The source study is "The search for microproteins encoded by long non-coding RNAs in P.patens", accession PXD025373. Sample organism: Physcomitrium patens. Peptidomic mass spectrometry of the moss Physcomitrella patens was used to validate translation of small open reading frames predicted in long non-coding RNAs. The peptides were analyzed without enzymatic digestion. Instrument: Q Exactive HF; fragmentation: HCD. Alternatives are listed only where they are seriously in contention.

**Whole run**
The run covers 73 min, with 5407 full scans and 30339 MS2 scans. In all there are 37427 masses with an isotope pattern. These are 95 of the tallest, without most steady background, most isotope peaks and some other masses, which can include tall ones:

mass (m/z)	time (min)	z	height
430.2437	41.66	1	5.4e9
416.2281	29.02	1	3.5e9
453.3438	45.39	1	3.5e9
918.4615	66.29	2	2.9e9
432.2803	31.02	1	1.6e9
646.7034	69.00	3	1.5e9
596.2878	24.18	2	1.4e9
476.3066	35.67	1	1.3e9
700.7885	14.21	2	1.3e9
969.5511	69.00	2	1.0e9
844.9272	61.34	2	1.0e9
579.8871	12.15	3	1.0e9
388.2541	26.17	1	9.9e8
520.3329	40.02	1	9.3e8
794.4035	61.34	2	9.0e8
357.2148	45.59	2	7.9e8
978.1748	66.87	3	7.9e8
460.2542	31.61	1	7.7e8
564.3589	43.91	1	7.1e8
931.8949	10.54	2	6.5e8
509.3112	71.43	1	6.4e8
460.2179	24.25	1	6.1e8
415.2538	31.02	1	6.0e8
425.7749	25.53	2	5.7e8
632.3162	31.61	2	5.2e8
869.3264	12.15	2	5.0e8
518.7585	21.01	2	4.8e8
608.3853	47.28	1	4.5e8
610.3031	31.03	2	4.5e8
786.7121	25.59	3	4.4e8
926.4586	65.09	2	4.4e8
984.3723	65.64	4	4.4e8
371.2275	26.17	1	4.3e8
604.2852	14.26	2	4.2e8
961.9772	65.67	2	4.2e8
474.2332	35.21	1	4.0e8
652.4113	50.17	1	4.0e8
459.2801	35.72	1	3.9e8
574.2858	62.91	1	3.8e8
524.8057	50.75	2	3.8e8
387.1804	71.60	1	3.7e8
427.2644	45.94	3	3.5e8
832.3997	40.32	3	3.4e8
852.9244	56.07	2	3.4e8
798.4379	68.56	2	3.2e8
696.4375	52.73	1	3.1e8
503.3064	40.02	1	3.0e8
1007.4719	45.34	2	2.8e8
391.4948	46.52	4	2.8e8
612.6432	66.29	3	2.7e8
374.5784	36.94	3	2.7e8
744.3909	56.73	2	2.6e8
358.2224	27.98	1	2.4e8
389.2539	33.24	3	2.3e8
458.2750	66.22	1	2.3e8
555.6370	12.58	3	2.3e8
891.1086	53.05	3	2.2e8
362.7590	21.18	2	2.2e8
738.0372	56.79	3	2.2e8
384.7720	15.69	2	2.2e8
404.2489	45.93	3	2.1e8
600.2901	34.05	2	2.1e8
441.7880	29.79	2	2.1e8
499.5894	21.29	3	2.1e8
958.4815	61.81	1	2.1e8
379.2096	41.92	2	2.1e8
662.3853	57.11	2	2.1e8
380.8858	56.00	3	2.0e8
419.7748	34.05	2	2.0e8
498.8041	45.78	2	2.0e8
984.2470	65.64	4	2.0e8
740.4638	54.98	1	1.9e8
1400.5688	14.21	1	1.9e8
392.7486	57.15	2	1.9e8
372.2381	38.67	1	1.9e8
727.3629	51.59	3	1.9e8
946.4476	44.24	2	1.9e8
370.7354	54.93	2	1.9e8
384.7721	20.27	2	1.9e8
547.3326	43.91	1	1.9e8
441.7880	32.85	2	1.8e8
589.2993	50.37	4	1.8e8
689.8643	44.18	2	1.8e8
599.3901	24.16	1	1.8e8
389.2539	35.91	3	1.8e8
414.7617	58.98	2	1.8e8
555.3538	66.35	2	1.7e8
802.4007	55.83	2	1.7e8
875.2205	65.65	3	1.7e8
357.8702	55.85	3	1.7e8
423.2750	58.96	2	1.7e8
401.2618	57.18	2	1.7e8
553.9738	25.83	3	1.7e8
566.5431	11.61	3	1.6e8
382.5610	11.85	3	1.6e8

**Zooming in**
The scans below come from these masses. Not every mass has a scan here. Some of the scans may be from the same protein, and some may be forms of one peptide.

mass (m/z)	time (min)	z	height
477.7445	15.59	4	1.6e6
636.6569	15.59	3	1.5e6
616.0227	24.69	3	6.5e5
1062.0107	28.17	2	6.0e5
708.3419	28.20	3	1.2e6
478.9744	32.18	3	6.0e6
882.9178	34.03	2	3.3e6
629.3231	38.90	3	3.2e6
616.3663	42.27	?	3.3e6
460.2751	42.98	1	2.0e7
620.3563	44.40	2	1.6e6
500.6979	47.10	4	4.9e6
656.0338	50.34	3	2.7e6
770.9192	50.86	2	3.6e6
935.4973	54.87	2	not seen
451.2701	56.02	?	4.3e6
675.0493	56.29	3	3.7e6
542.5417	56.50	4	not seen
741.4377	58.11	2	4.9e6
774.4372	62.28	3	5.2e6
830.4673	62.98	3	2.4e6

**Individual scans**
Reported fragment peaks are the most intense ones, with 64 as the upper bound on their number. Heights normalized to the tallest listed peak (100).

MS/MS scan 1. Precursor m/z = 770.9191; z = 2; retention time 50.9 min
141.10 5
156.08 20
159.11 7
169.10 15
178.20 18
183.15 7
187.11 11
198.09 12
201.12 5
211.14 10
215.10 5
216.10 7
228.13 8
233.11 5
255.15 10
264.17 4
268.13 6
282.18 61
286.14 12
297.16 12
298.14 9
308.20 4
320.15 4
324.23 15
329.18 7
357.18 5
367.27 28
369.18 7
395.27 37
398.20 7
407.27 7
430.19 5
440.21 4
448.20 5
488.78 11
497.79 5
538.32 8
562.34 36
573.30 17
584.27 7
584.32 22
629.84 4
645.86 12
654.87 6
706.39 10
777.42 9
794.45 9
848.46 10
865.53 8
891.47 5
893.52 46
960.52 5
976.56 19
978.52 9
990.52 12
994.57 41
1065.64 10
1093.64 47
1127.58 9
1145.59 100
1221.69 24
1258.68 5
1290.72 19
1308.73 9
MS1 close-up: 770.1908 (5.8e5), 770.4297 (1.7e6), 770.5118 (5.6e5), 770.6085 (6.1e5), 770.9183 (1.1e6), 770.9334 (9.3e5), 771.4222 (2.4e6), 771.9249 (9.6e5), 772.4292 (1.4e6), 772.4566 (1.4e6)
First choice: (ac)-ATAAARPLVTVQSVD (confidence 99%)
Source protein: Large ribosomal subunit protein uL4 C-terminal domain-containing protein (LOC112275957, A9RI50)
Interpreted peaks: y_2 +VD at 233.11; y_3 +S at 320.15; y_4 +Q at 448.20; b_2 +(ac)-AT at 215.10; b_3 +A at 286.14; b_4 +A at 357.18; b_6 +AR at 584.32; b_8 +PL at 794.45; b_9 +V at 893.52; b_10 +T at 994.57; b_10(2+) at 497.79; b_11 +V at 1093.64; b_12 +Q at 1221.69; b_13 +S at 1308.73; b_13(2+) at 654.87; y_4-18 at 430.19; b_3-18 at 268.13; b_8-17 at 777.42; b_10-18 at 976.56; b_10-18(2+) at 488.78; b_11-18(2+) at 538.32; b_13-18 at 1290.72; b_13-18(2+) at 645.86; a_2 at 187.11; a_4 at 329.18; a_9 at 865.53; a_11 at 1065.64
Probable co-eluting peptide: APLLPAEAAGSPPIVH, 2+, precursor 770.43. Ions: y_1 at 156.08; b_2 at 169.10; y_2 at 255.15; b_3 at 282.18; b_4 at 395.27; y_5 at 562.34; y_7 at 706.39; y_9 at 848.46; y_12 at 1145.59; y_13 at 1258.68

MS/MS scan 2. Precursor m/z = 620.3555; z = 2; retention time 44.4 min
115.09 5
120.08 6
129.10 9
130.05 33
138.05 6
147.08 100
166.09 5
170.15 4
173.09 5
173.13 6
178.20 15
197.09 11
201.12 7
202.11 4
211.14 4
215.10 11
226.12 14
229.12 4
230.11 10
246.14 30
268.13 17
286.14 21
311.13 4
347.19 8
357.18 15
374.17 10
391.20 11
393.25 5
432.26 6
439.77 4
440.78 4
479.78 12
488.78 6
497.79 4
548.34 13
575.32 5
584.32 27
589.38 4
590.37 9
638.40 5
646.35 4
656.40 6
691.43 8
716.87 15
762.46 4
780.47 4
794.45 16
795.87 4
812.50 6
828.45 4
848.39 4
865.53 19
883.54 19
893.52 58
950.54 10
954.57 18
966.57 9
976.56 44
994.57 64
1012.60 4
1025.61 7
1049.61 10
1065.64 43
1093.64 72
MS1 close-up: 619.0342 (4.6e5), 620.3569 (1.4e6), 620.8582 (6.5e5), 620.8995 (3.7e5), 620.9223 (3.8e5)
Compared with scan 1, the neutral mass is about 301.13 Da lighter. Shared peaks include scan 1's b_3, b_4, b_6, b_8, b_9, b_10, b_10(2+) and b_11. Moved by the same mass: that scan's y_4 to 147.08 (y_1 here).
First choice: (ac)-ATAAARPLVTVQ (confidence 99%)
Source protein: Large ribosomal subunit protein uL4 C-terminal domain-containing protein (LOC112275957, A9RI50)
Interpreted peaks: y_1 +Q at 147.08; y_2 +V at 246.14; y_3 +T at 347.19; y_6 +PLV at 656.40; y_7 +R at 812.50; y_8 +A at 883.54; y_9 +A at 954.57; y_10 +A at 1025.61; b_2 +(ac)-AT at 215.10; b_3 +A at 286.14; b_4 +A at 357.18; b_6 +AR at 584.32; b_8 +PL at 794.45; b_9 +V at 893.52; b_10 +T at 994.57; b_10(2+) at 497.79; b_11 +V at 1093.64; y_1-17 at 130.05; y_2-17 at 229.12; y_8-18 at 865.53; b_2-18 at 197.09; b_3-18 at 268.13; b_10-18 at 976.56; b_10-18(2+) at 488.78; a_10 at 966.57; a_11 at 1065.64; internal TA at 173.09; internal VT-28 at 173.13; internal VT at 201.12; internal PL at 211.14

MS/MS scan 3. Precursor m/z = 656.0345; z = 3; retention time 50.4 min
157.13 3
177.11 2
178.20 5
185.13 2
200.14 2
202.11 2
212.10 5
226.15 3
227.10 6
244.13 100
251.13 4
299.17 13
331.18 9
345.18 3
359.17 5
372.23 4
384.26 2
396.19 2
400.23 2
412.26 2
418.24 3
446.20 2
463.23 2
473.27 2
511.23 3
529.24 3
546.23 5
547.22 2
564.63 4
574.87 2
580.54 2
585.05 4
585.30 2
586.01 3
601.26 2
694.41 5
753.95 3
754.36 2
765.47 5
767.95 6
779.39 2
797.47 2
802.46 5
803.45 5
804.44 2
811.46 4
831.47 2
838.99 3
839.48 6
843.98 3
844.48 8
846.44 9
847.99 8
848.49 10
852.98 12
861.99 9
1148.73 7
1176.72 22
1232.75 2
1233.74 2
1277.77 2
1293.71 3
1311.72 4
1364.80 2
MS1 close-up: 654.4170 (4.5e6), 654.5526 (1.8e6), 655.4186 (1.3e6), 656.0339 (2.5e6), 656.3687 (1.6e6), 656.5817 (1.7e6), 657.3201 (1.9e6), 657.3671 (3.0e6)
First choice: ALNLPRKLNGVPGGFSTPQ (confidence 90%)
Source protein: Uncharacterized protein (PHYPA_011279, A0A2K1K6H3)
Interpreted peaks: y_2 +PQ at 244.13; y_3 +T at 345.18; b_2 +AL at 185.13; b_3 +N at 299.17; b_4 +L at 412.26; b_11 at 1176.72; b_14(2+) +PGG at 694.41; b_15(2+) +F at 767.95; b_16(2+) +S at 811.46; b_17(2+) +T at 861.99; y_2-17 at 227.10; b_16-18(2+) at 802.46; b_17-18(2+) at 852.98; a_2 at 157.13; a_4 at 384.26; a_11 at 1148.73; internal PGG at 212.10; internal PGGF at 359.17; internal PGGFS at 446.20

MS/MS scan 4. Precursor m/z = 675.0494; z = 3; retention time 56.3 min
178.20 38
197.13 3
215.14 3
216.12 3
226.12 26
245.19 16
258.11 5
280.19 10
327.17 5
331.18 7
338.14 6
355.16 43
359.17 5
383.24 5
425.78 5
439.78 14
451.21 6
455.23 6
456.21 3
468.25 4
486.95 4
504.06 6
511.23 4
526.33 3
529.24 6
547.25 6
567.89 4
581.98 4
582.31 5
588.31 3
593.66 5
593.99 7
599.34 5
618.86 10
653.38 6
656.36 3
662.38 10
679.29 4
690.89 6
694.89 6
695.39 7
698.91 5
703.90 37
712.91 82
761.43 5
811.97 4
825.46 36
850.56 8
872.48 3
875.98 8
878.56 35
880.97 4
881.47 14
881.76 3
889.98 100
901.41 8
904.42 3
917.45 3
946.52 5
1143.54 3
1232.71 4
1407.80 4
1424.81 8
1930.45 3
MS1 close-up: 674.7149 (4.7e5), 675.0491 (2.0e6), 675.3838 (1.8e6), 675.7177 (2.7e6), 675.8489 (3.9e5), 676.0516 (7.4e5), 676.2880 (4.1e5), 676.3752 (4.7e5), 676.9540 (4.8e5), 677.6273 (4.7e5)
First choice: LPRKLNGVPGGFSTPQEIL (confidence 90%)
Source protein: Uncharacterized protein (PHYPA_011279, A0A2K1K6H3)
Interpreted peaks: y_2 +IL at 245.19; y_5 +PQE at 599.34; b_8 at 878.56; b_8(2+) at 439.78; b_12(2+) at 618.86; b_13(2+) +S at 662.38; b_14 +T at 1424.81; b_14(2+) at 712.91; b_15(2+) +P at 761.43; b_16(2+) +Q at 825.46; b_17(2+) +E at 889.98; b_18(2+) +I at 946.52; y_5-17 at 582.31; b_13-18(2+) at 653.38; b_14-18(2+) at 703.90; b_17-18(2+) at 880.97; b_17-17(2+) at 881.47; a_8 at 850.56; internal VP at 197.13; internal PQ at 226.12; internal QE at 258.11; internal TPQ at 327.17; internal PQE at 355.16; internal PGGF at 359.17; internal TPQE at 456.21; internal PQEI at 468.25; internal PGGFST at 547.25

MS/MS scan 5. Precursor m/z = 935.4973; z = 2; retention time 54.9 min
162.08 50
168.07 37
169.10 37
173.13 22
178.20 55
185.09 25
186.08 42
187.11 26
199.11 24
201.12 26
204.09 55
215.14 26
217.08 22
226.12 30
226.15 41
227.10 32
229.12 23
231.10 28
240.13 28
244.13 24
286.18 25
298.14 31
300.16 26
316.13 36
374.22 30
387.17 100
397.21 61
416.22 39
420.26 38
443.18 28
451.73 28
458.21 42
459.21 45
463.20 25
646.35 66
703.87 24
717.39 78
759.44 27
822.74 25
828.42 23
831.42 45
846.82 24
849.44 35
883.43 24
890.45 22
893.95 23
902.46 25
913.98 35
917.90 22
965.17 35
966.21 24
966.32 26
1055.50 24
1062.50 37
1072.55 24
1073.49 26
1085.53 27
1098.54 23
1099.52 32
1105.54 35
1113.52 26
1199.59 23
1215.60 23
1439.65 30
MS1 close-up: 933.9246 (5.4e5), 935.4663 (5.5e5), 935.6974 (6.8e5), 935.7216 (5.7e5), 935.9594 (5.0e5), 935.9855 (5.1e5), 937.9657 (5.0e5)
First choice: unidentified

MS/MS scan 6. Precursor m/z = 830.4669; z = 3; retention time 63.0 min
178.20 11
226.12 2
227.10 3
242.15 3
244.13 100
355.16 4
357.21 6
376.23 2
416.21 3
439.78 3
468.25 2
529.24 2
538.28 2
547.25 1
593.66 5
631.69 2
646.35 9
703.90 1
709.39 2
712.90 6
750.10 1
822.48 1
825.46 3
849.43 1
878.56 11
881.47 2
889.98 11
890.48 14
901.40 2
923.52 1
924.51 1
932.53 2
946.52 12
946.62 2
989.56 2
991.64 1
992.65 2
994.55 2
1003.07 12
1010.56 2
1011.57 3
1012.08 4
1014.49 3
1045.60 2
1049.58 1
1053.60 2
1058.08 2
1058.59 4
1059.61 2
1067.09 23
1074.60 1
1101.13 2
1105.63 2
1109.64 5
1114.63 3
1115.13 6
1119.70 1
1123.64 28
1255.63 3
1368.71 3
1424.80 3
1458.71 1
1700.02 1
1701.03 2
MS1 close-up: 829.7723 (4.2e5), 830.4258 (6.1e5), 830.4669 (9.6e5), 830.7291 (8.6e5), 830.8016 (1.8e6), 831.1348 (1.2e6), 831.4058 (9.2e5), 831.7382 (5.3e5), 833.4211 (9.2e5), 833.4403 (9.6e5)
Against scan 4, this peptide measures about 466.25 Da heavier. Recurring here: that scan's b_8, b_8(2+), b_14, b_14(2+), b_16(2+), b_17(2+) and b_18(2+).
First choice: LPRKLNGVPGGFSTPQEILQLPQ (confidence 90%)
Source protein: Uncharacterized protein (PHYPA_011279, A0A2K1K6H3)
Interpreted peaks: y_2 +PQ at 244.13; y_3 +L at 357.21; b_8 at 878.56; b_8(2+) at 439.78; b_14 at 1424.80; b_14(2+) at 712.90; b_16(2+) +PQ at 825.46; b_17(2+) +E at 889.98; b_18(2+) +I at 946.52; b_19(2+) +L at 1003.07; b_20(2+) +Q at 1067.09; b_21(2+) +L at 1123.64; y_2-18 at 226.12; y_2-17 at 227.10; y_4-17 at 468.25; y_7-18 at 822.48; b_14-18(2+) at 703.90; b_17-17(2+) at 881.47; b_19-17(2+) at 994.55; b_20-18(2+) at 1058.08; b_20-17(2+) at 1058.59; b_21-18(2+) at 1114.63; b_21-17(2+) at 1115.13; internal LQ at 242.15; internal PQE at 355.16; internal PGGFST at 547.25; internal PQEILQ at 709.39; b_17(2+) iso1 at 890.48

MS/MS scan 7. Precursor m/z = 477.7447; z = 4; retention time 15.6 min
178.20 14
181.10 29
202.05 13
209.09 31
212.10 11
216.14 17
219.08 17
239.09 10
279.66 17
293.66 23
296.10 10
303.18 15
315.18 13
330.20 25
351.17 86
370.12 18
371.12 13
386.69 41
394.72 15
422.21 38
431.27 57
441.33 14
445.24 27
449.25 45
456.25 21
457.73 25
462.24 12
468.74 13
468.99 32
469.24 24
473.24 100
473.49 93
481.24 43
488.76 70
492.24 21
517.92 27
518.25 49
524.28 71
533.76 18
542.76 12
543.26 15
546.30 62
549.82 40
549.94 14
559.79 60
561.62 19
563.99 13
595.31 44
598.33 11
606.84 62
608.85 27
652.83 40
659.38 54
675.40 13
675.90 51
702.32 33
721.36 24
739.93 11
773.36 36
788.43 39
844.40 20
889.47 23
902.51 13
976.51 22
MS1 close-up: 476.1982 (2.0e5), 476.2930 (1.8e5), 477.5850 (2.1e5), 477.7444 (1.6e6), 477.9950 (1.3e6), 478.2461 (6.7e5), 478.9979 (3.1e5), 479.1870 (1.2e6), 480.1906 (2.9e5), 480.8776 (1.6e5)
First choice: QPLQHDAAASTELDKRQ (confidence 99%)
Source protein: Uncharacterized protein (PHYPA_012569, A0A2K1K2U7)
Interpreted peaks: y_2 +RQ at 303.18; y_3 +K at 431.27; y_3(2+) at 216.14; y_4 +D at 546.30; y_5 +L at 659.38; y_5(2+) at 330.20; y_6 +E at 788.43; y_6(2+) at 394.72; y_7 +T at 889.47; y_7(2+) at 445.24; y_8 +S at 976.51; y_8(2+) at 488.76; y_9(2+) +A at 524.28; y_10(2+) +A at 559.79; y_11(2+) +A at 595.31; y_12(2+) +D at 652.83; y_13(2+) +H at 721.36; y_13(3+) at 481.24; y_15(3+) +LQ at 561.62; b_2-17 at 209.09; b_4-18 at 449.25; b_5-18(2+) at 293.66; b_6-17 at 702.32; b_6-18(2+) at 351.17; b_7-17 at 773.36; b_7-18(2+) at 386.69; b_8-17 at 844.40; b_8-18(2+) at 422.21; b_9-18(2+) at 457.73; precursor-18(4+) at 473.24; precursor-17(4+) at 473.49

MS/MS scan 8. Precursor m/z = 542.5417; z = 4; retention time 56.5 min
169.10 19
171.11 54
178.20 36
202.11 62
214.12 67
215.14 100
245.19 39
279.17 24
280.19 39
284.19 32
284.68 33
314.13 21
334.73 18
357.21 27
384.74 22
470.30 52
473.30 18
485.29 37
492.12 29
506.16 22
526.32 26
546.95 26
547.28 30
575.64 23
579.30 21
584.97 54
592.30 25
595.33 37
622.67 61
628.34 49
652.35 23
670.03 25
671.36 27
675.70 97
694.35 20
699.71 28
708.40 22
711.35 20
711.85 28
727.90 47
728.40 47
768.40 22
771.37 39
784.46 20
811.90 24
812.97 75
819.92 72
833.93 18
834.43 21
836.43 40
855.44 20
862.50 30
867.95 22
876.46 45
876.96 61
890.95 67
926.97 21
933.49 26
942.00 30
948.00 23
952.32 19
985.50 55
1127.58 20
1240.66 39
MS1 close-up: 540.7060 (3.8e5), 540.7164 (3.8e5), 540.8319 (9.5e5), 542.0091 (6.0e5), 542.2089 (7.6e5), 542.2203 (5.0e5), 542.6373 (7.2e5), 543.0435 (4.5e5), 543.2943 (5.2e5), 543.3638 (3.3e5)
First choice: unidentified

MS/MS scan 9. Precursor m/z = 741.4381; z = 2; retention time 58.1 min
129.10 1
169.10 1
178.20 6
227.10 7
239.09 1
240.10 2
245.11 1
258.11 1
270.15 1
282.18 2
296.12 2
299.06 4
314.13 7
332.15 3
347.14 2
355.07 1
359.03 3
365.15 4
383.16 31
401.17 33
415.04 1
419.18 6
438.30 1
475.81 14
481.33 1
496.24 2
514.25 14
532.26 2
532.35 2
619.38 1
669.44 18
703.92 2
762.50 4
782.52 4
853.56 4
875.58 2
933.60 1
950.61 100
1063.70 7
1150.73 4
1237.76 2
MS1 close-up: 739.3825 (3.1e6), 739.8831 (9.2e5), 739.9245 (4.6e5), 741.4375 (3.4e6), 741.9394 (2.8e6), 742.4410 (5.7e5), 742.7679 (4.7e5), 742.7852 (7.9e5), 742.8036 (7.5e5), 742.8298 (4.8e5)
First choice: (ac)-TTSSLPAIPRVKLG (confidence 99%)
Source protein: NADP-dependent oxidoreductase domain-containing protein (LOC112279284, A9TBB5)
Interpreted peaks: y_6 at 669.44; y_7 +I at 782.52; y_8 +A at 853.56; y_9 +P at 950.61; y_9(2+) at 475.81; y_10 +L at 1063.70; y_10(2+) at 532.35; y_11 +S at 1150.73; y_12 +S at 1237.76; y_12(2+) at 619.38; b_2 +(ac)-TT at 245.11; b_3 +S at 332.15; b_4 +S at 419.18; b_5 +L at 532.26; b_13(2+) at 703.92; y_9-17 at 933.60; b_2-18 at 227.10; b_3-18 at 314.13; b_4-18 at 401.17; b_5-18 at 514.25; internal PA at 169.10; internal LPA at 282.18; internal PRVK at 481.33

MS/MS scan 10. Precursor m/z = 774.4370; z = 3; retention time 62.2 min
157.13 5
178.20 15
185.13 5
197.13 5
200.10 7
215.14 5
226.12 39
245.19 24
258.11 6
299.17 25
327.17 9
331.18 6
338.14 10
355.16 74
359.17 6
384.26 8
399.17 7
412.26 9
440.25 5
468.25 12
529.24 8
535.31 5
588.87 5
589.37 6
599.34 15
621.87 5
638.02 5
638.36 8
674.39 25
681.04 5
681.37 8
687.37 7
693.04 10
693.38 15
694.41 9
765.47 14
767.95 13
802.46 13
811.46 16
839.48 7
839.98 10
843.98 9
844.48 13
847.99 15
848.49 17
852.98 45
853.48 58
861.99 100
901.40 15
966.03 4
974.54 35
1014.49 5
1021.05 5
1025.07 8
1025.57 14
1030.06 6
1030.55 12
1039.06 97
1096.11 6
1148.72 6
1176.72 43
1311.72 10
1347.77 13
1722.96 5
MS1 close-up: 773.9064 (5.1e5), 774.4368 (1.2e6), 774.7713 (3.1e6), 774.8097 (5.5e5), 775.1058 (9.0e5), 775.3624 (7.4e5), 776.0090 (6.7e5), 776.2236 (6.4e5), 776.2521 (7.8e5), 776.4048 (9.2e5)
Against scan 4, this peptide measures about 298.16 Da heavier. Shared peaks include scan 4's y_2 and y_5. Shifted by that mass, divided by the ion's charge: that scan's b_8 to 1176.72 (b_11 here), b_8(2+) to 588.87 (b_11(2+) here), b_12(2+) to 767.95 (b_15(2+) here), b_13(2+) to 811.46 (b_16(2+) here), b_14 to 1722.96 (b_17 here).
First choice: ALNLPRKLNGVPGGFSTPQEIL (confidence 90%)
Source protein: Uncharacterized protein (PHYPA_011279, A0A2K1K6H3)
Interpreted peaks: y_2 +IL at 245.19; y_5 +PQE at 599.34; b_2 +AL at 185.13; b_3 +N at 299.17; b_4 +L at 412.26; b_11 at 1176.72; b_11(2+) at 588.87; b_14(2+) +PGG at 694.41; b_15(2+) +F at 767.95; b_16(2+) +S at 811.46; b_17 +T at 1722.96; b_17(2+) at 861.99; b_19(2+) +PQ at 974.54; b_20(2+) +E at 1039.06; b_16-18(2+) at 802.46; b_17-18(2+) at 852.98; b_17-17(2+) at 853.48; b_19-17(2+) at 966.03; b_20-18(2+) at 1030.06; b_20-17(2+) at 1030.55; a_2 at 157.13; a_4 at 384.26; a_11 at 1148.72; internal VP at 197.13; internal PQ at 226.12; internal QE at 258.11; internal TPQ at 327.17; internal PQE at 355.16; internal PGGF at 359.17; internal PQEI at 468.25; b_11(2+) iso1 at 589.37

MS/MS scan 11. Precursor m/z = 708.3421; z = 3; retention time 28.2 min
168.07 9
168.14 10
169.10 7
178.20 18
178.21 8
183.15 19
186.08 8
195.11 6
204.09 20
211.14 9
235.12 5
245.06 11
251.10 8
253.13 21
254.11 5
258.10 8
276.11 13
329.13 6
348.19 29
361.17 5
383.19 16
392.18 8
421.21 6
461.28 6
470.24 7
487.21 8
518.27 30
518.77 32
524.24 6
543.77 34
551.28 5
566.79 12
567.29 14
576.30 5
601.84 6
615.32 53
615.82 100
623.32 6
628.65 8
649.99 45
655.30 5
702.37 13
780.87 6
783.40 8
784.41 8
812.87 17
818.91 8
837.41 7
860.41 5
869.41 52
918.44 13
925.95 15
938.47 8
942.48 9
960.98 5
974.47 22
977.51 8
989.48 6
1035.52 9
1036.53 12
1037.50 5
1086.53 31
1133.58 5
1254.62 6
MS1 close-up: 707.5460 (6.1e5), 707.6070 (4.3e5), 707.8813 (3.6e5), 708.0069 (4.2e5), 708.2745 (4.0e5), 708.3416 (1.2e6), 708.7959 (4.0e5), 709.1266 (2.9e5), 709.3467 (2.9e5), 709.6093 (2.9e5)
First choice: AAADSAPAVDPAPASEPVEETK (confidence 90%)
Source protein: H15 domain-containing protein (LOC112282747, A9SF83)
Interpreted peaks: y_6 at 702.37; y_8 +SE at 918.44; y_9 +A at 989.48; y_10 +P at 1086.53; y_10(2+) at 543.77; y_12 +PA at 1254.62; y_16(2+) at 818.91; b_6 at 487.21; b_8 +PA at 655.30; b_10 +VD at 869.41

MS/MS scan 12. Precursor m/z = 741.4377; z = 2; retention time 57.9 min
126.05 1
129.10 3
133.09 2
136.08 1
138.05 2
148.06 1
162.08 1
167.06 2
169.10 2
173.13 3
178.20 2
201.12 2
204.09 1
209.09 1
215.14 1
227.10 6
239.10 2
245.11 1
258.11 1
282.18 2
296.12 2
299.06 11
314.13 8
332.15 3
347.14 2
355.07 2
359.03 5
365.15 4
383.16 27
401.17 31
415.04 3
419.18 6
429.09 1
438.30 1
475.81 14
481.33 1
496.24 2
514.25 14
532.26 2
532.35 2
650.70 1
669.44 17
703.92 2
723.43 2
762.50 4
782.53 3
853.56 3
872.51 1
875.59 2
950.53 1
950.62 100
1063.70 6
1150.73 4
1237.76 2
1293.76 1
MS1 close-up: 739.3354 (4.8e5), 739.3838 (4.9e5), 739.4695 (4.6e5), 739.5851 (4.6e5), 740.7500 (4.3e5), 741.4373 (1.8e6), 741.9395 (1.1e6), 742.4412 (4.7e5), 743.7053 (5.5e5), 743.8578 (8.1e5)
Same precursor as scan 9 and at about the same time. Recurring here: scan 9's y_7, y_8, y_9, y_9(2+), y_10, y_10(2+), y_11 and y_12.
First choice: (ac)-TTSSLPAIPRVKLG (confidence 99%)
Source protein: NADP-dependent oxidoreductase domain-containing protein (LOC112279284, A9TBB5)
Interpreted peaks: y_6 at 669.44; y_7 +I at 782.53; y_8 +A at 853.56; y_9 +P at 950.62; y_9(2+) at 475.81; y_10 +L at 1063.70; y_10(2+) at 532.35; y_11 +S at 1150.73; y_12 +S at 1237.76; b_2 +(ac)-TT at 245.11; b_3 +S at 332.15; b_4 +S at 419.18; b_5 +L at 532.26; b_12 at 1293.76; b_13(2+) +L at 703.92; b_2-18 at 227.10; b_3-18 at 314.13; b_4-18 at 401.17; b_5-18 at 514.25; internal PA at 169.10; internal SL-28 at 173.13; internal SL at 201.12; internal LPA at 282.18; internal PRVK at 481.33

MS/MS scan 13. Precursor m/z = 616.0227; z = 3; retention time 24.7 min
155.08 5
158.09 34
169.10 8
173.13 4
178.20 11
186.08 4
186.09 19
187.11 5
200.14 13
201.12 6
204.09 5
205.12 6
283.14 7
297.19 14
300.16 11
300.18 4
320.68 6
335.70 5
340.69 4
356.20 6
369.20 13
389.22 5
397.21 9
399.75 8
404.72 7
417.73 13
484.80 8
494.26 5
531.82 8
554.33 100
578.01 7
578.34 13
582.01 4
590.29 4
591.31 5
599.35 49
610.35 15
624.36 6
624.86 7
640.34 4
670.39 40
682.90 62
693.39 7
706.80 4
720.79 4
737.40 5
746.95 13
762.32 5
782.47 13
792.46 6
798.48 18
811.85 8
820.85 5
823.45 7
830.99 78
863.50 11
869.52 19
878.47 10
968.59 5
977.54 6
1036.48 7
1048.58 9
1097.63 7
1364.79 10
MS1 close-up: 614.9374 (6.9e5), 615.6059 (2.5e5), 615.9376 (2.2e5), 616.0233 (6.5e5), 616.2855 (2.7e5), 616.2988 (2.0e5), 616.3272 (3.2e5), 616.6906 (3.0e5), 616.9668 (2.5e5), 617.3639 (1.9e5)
First choice: NAPAKPAVEVAKAPEVVR (confidence 99%)
Source protein: MI domain-containing protein (LOC112291810, A0A2K1JIH5)
Interpreted peaks: y_5 at 599.35; y_5(2+) at 300.18; y_6 +A at 670.39; y_6(2+) at 335.70; y_7 +K at 798.48; y_7(2+) at 399.75; y_8 +A at 869.52; y_9 +V at 968.59; y_9(2+) at 484.80; y_10 +E at 1097.63; y_13 +PAV at 1364.79; y_13(2+) at 682.90; y_14(2+) +K at 746.95; y_15(2+) +A at 782.47; y_16(2+) +P at 830.99; y_16(3+) at 554.33; y_17(3+) +A at 578.01; b_2 +NA at 186.09; b_3 +P at 283.14; b_9 at 878.47; b_10 +V at 977.54; b_11 +A at 1048.58; b_13(2+) +KA at 624.36; a_2 at 158.09; precursor-17(3+) at 610.35; internal AP at 169.10; internal AK at 200.14; internal PAK at 297.19; internal AVE at 300.16; internal PAVE at 397.21; y_17(3+) iso1 at 578.34; b_13(2+) iso1 at 624.86

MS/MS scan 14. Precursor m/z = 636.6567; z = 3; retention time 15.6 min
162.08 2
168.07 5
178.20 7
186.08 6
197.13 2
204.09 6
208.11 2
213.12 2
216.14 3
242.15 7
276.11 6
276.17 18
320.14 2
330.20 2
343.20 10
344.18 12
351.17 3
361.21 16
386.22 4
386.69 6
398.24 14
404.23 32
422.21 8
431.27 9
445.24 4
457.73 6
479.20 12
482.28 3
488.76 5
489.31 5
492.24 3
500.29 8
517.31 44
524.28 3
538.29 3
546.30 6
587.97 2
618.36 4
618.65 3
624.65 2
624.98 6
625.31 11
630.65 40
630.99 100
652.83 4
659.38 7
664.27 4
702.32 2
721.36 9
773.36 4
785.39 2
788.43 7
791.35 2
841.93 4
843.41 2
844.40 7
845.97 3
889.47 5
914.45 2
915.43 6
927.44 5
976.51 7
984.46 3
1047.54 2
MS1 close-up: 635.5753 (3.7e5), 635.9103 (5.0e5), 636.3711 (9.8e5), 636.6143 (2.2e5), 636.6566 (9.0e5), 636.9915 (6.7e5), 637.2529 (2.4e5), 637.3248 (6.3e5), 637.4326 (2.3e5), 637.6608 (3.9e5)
The same neutral mass as scan 7, at another charge and at about the same time. The peaks in common include scan 7's y_6, y_7, y_7(2+), y_8, y_8(2+), y_9(2+), y_12(2+) and y_13(2+).
First choice: QPLQHDAAASTELDKRQ (confidence 99%)
Source protein: Uncharacterized protein (PHYPA_012569, A0A2K1K2U7)
Interpreted peaks: y_3 +KRQ at 431.27; y_3(2+) at 216.14; y_4 +D at 546.30; y_5 +L at 659.38; y_5(2+) at 330.20; y_6 +E at 788.43; y_7 +T at 889.47; y_7(2+) at 445.24; y_8 +S at 976.51; y_8(2+) at 488.76; y_9 +A at 1047.54; y_9(2+) at 524.28; y_12(2+) +DAA at 652.83; y_13(2+) +H at 721.36; y_14(2+) +Q at 785.39; y_15(2+) +L at 841.93; b_2-18 at 208.11; b_6-17 at 702.32; b_6-18(2+) at 351.17; b_7-17 at 773.36; b_7-18(2+) at 386.69; b_8-18 at 843.41; b_8-17 at 844.40; b_8-18(2+) at 422.21; b_9-18 at 914.45; b_9-17 at 915.43; b_9-18(2+) at 457.73; precursor-18(3+) at 630.65; precursor-17(3+) at 630.99; internal LQ at 242.15; internal TEL at 344.18

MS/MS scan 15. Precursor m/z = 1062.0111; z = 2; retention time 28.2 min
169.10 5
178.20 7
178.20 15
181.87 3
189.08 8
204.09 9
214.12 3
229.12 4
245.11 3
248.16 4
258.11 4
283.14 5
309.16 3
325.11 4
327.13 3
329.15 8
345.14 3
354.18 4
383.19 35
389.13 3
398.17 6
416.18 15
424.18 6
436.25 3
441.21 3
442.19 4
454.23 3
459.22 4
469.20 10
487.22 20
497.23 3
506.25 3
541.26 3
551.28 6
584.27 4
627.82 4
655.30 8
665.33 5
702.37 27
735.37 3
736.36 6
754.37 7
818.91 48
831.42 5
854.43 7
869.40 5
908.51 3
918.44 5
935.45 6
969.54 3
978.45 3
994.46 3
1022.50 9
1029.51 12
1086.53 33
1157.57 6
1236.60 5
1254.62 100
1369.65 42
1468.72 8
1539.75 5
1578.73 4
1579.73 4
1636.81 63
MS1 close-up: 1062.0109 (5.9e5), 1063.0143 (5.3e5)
Same neutral mass as scan 11, in a different charge state and at about the same time. Shared peaks include scan 11's b_6, b_8, b_10, y_6, y_8, y_10, y_12 and y_16(2+).
First choice: AAADSAPAVDPAPASEPVEETK (confidence 99%)
Source protein: H15 domain-containing protein (LOC112282747, A9SF83)
Interpreted peaks: y_2 +TK at 248.16; y_4 +EE at 506.25; y_6 +PV at 702.37; y_7 +E at 831.42; y_8 +S at 918.44; y_10 +PA at 1086.53; y_11 +A at 1157.57; y_12 +P at 1254.62; y_12(2+) at 627.82; y_13 +D at 1369.65; y_14 +V at 1468.72; y_15 +A at 1539.75; y_16 +P at 1636.81; y_16(2+) at 818.91; y_17(2+) +A at 854.43; b_3 +AAA at 214.12; b_4 +D at 329.15; b_5 +S at 416.18; b_6 +A at 487.22; b_7 +P at 584.27; b_8 +A at 655.30; b_9 +V at 754.37; b_10 +D at 869.40; b_5-18 at 398.17; b_6-18 at 469.20; b_9-18 at 736.36; a_6 at 459.22; internal AP at 169.10; internal VE at 229.12; internal AAD at 258.11; internal AADS at 345.14; internal PAVD at 383.19; internal PAVDPA at 551.28

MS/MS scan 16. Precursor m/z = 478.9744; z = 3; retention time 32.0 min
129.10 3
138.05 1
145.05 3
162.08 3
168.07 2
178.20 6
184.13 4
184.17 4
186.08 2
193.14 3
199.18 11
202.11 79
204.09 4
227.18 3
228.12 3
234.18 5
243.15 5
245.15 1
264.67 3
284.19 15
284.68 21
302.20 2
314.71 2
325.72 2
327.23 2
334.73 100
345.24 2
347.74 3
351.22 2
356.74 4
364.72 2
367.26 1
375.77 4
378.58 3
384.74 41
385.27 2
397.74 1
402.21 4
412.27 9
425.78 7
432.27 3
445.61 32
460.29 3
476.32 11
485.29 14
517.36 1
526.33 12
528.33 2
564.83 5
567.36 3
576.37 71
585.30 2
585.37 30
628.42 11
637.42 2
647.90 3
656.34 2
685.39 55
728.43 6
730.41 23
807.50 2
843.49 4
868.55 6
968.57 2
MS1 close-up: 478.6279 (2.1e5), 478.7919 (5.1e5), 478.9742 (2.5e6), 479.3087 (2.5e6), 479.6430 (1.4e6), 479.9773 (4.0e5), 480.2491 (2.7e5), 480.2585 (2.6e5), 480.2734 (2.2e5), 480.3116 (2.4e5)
First choice: unassigned

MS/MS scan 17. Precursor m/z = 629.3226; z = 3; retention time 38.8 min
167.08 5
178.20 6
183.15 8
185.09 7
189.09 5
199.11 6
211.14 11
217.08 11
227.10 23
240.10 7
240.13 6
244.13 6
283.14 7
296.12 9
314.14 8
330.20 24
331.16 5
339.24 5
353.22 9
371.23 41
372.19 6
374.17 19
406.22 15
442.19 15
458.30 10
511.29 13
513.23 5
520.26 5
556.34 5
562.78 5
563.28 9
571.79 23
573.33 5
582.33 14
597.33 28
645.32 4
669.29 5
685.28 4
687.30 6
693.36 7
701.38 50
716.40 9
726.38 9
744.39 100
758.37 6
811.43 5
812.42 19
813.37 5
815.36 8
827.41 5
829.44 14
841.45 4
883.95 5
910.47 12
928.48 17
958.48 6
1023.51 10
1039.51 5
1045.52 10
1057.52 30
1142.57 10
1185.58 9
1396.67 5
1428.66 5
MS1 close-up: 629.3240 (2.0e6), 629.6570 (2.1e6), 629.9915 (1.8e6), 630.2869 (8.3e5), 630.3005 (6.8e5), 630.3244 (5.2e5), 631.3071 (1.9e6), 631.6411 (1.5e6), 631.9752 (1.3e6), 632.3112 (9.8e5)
First choice: KELPEFPSEQAGDKPIT (confidence 99%)
Source protein: MI domain-containing protein (LOC112291810, A0A2K1JIH5)
Interpreted peaks: y_3 +PIT at 330.20; y_4 +K at 458.30; y_5 +D at 573.33; y_7 +AG at 701.38; y_8 +Q at 829.44; y_9 +E at 958.48; y_10 +S at 1045.52; y_11 +P at 1142.57; y_11(2+) at 571.79; y_12(2+) +F at 645.32; y_14(2+) +PE at 758.37; b_3 +KEL at 371.23; b_5 +PE at 597.33; b_6 +F at 744.39; b_7 +P at 841.45; b_8 +S at 928.48; b_9 +E at 1057.52; b_10 +Q at 1185.58; b_13 +AGD at 1428.66; b_15(2+) +KP at 827.41; b_16(2+) +I at 883.95; y_8-18 at 811.43; y_8-17 at 812.42; y_8-18(2+) at 406.22; y_11-18(2+) at 562.78; y_11-17(2+) at 563.28; b_2-18 at 240.13; b_3-18 at 353.22; b_6-18 at 726.38; b_8-18 at 910.47; b_9-18 at 1039.51; b_9-18(2+) at 520.26; a_6 at 716.40; internal PS-18 at 167.08; internal LP-28 at 183.15; internal PS at 185.09; internal SE-28 at 189.09; internal PE-28 at 199.11; internal LP at 211.14; internal SE at 217.08; internal PE at 227.10; internal DK at 244.13; internal PSE-18 at 296.12; internal PSE at 314.14; internal KPI at 339.24; internal AGDK at 372.19; internal PEF at 374.17; internal PSEQ at 442.19; internal PSEQA at 513.23; internal PEFPSE at 687.30

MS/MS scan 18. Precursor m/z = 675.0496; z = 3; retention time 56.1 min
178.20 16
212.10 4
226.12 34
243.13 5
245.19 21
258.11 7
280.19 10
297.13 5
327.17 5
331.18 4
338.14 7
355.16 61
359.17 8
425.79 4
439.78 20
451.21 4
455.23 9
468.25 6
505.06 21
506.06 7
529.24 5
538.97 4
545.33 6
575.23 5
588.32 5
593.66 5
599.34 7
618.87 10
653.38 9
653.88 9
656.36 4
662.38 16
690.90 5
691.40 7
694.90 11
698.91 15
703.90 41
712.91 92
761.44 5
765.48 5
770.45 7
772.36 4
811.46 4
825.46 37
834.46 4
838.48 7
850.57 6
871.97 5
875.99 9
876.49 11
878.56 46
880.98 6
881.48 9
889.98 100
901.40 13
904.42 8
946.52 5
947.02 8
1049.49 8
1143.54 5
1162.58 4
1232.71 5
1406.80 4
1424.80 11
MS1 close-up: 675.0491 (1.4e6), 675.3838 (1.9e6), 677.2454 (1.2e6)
The same precursor as scan 4 and at about the same time. Recurring here: scan 4's b_14, b_14(2+), b_15(2+), b_16(2+), b_17(2+), b_18(2+), y_2 and y_5.
First choice: LPRKLNGVPGGFSTPQEIL (confidence 99%)
Source protein: Uncharacterized protein (PHYPA_011279, A0A2K1K6H3)
Interpreted peaks: y_2 +IL at 245.19; y_5 +PQE at 599.34; b_8 at 878.56; b_8(2+) at 439.78; b_11(2+) +PGG at 545.33; b_12(2+) +F at 618.87; b_13(2+) +S at 662.38; b_14 +T at 1424.80; b_14(2+) at 712.91; b_15(2+) +P at 761.44; b_16(2+) +Q at 825.46; b_17(2+) +E at 889.98; b_18(2+) +I at 946.52; y_18-17(2+) at 947.02; b_13-18(2+) at 653.38; b_14-18 at 1406.80; b_14-18(2+) at 703.90; b_17-18(2+) at 880.98; b_17-17(2+) at 881.48; a_8 at 850.57; internal PGG at 212.10; internal PQ at 226.12; internal EI at 243.13; internal QE at 258.11; internal TPQ at 327.17; internal PQE at 355.16; internal PGGF at 359.17; internal PQEI at 468.25; b_13-18(2+) iso1 at 653.88

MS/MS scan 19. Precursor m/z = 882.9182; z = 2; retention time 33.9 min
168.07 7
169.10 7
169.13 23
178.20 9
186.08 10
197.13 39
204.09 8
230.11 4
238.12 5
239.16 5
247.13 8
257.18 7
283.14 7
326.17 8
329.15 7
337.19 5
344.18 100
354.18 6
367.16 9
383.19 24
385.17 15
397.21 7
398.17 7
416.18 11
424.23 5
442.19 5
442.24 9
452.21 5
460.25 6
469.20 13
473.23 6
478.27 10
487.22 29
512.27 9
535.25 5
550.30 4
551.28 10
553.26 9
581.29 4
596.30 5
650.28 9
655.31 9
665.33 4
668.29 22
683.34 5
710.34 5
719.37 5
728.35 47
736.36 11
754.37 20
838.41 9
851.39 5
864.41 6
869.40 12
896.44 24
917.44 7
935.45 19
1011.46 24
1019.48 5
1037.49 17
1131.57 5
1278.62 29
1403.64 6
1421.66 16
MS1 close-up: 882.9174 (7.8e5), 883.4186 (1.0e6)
Against scan 11, the neutral mass is about 358.18 Da lighter. Recurring here: scan 11's b_6, b_8 and b_10. Shifted by that mass: scan 11's y_6 to 344.18 (y_3 here), y_10 to 728.35 (y_7 here), y_12 to 896.44 (y_9 here).
First choice: AAADSAPAVDPAPASEPVE (confidence 99%)
Source protein: H15 domain-containing protein (LOC112282747, A9SF83)
Interpreted peaks: y_2 +VE at 247.13; y_3 +P at 344.18; y_4 +E at 473.23; y_7 +PAS at 728.35; y_9 +PA at 896.44; y_10 +D at 1011.46; y_13 +PAV at 1278.62; b_4 at 329.15; b_5 +S at 416.18; b_6 +A at 487.22; b_8 +PA at 655.31; b_9 +V at 754.37; b_10 +D at 869.40; b_12 +PA at 1037.49; b_16 at 1421.66; y_3-18 at 326.17; y_7-18 at 710.34; b_5-18 at 398.17; b_6-18 at 469.20; b_9-18 at 736.36; b_10-18 at 851.39; b_12-18 at 1019.48; b_16-18 at 1403.64; internal AP at 169.10; internal PV-28 at 169.13; internal PV at 197.13; internal PAPA at 337.19; internal PAVD at 383.19; internal PASE at 385.17; internal PAVDPA at 551.28; internal PAPASE at 553.26; internal PASEPV at 581.29

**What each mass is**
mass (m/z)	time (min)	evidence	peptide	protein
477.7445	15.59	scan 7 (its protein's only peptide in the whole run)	QPLQHDAAASTELDKRQ	Uncharacterized protein (A0A2K1K2U7) (rests on one peptide)
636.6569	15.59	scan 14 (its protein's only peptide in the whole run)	QPLQHDAAASTELDKRQ	Uncharacterized protein (A0A2K1K2U7) (rests on one peptide)
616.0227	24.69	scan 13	NAPAKPAVEVAKAPEVVR	MI domain-containing protein (A0A2K1JIH5)
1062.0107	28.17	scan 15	AAADSAPAVDPAPASEPVEETK	H15 domain-containing protein (A9SF83)
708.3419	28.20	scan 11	AAADSAPAVDPAPASEPVEETK	H15 domain-containing protein (A9SF83)
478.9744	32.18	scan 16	not assigned	-
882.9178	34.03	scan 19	AAADSAPAVDPAPASEPVE	H15 domain-containing protein (A9SF83)
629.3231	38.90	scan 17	KELPEFPSEQAGDKPIT	MI domain-containing protein (A0A2K1JIH5)
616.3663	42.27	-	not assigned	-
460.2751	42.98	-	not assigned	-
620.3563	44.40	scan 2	(ac)-ATAAARPLVTVQ	Large ribosomal subunit protein uL4 C-terminal domain-containing protein (A9RI50)
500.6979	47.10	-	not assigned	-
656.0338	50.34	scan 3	ALNLPRKLNGVPGGFSTPQ	Uncharacterized protein (A0A2K1K6H3)
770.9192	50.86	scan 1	(ac)-ATAAARPLVTVQSVD	Large ribosomal subunit protein uL4 C-terminal domain-containing protein (A9RI50)
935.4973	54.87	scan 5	not assigned	-
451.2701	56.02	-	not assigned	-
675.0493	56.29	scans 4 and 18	LPRKLNGVPGGFSTPQEIL	Uncharacterized protein (A0A2K1K6H3)
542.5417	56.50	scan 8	not assigned	-
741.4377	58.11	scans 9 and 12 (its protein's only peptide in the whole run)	(ac)-TTSSLPAIPRVKLG	NADP-dependent oxidoreductase domain-containing protein (A9TBB5) (rests on one peptide)
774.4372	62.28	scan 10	ALNLPRKLNGVPGGFSTPQEIL	Uncharacterized protein (A0A2K1K6H3)
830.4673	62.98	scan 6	LPRKLNGVPGGFSTPQEILQLPQ	Uncharacterized protein (A0A2K1K6H3)

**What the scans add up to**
- Scans 1 and 2: 2 peptides of Large ribosomal subunit protein uL4 C-terminal domain-containing protein (LOC112275957, A9RI50). These scans cover residues 2-16 of its 403 residues.
- Scans 3, 4, 6, 10 and 18: 4 peptides of Uncharacterized protein (PHYPA_011279, A0A2K1K6H3). These scans cover residues 128-153 of its 154 residues.
- Scans 11, 15 and 19: 2 peptides of H15 domain-containing protein (LOC112282747, A9SF83). These scans cover residues 2-23 of its 292 residues.
- Scans 13 and 17: 2 peptides of MI domain-containing protein (LOC112291810, A0A2K1JIH5). These scans cover residues 304-320 and 642-659 of its 857 residues.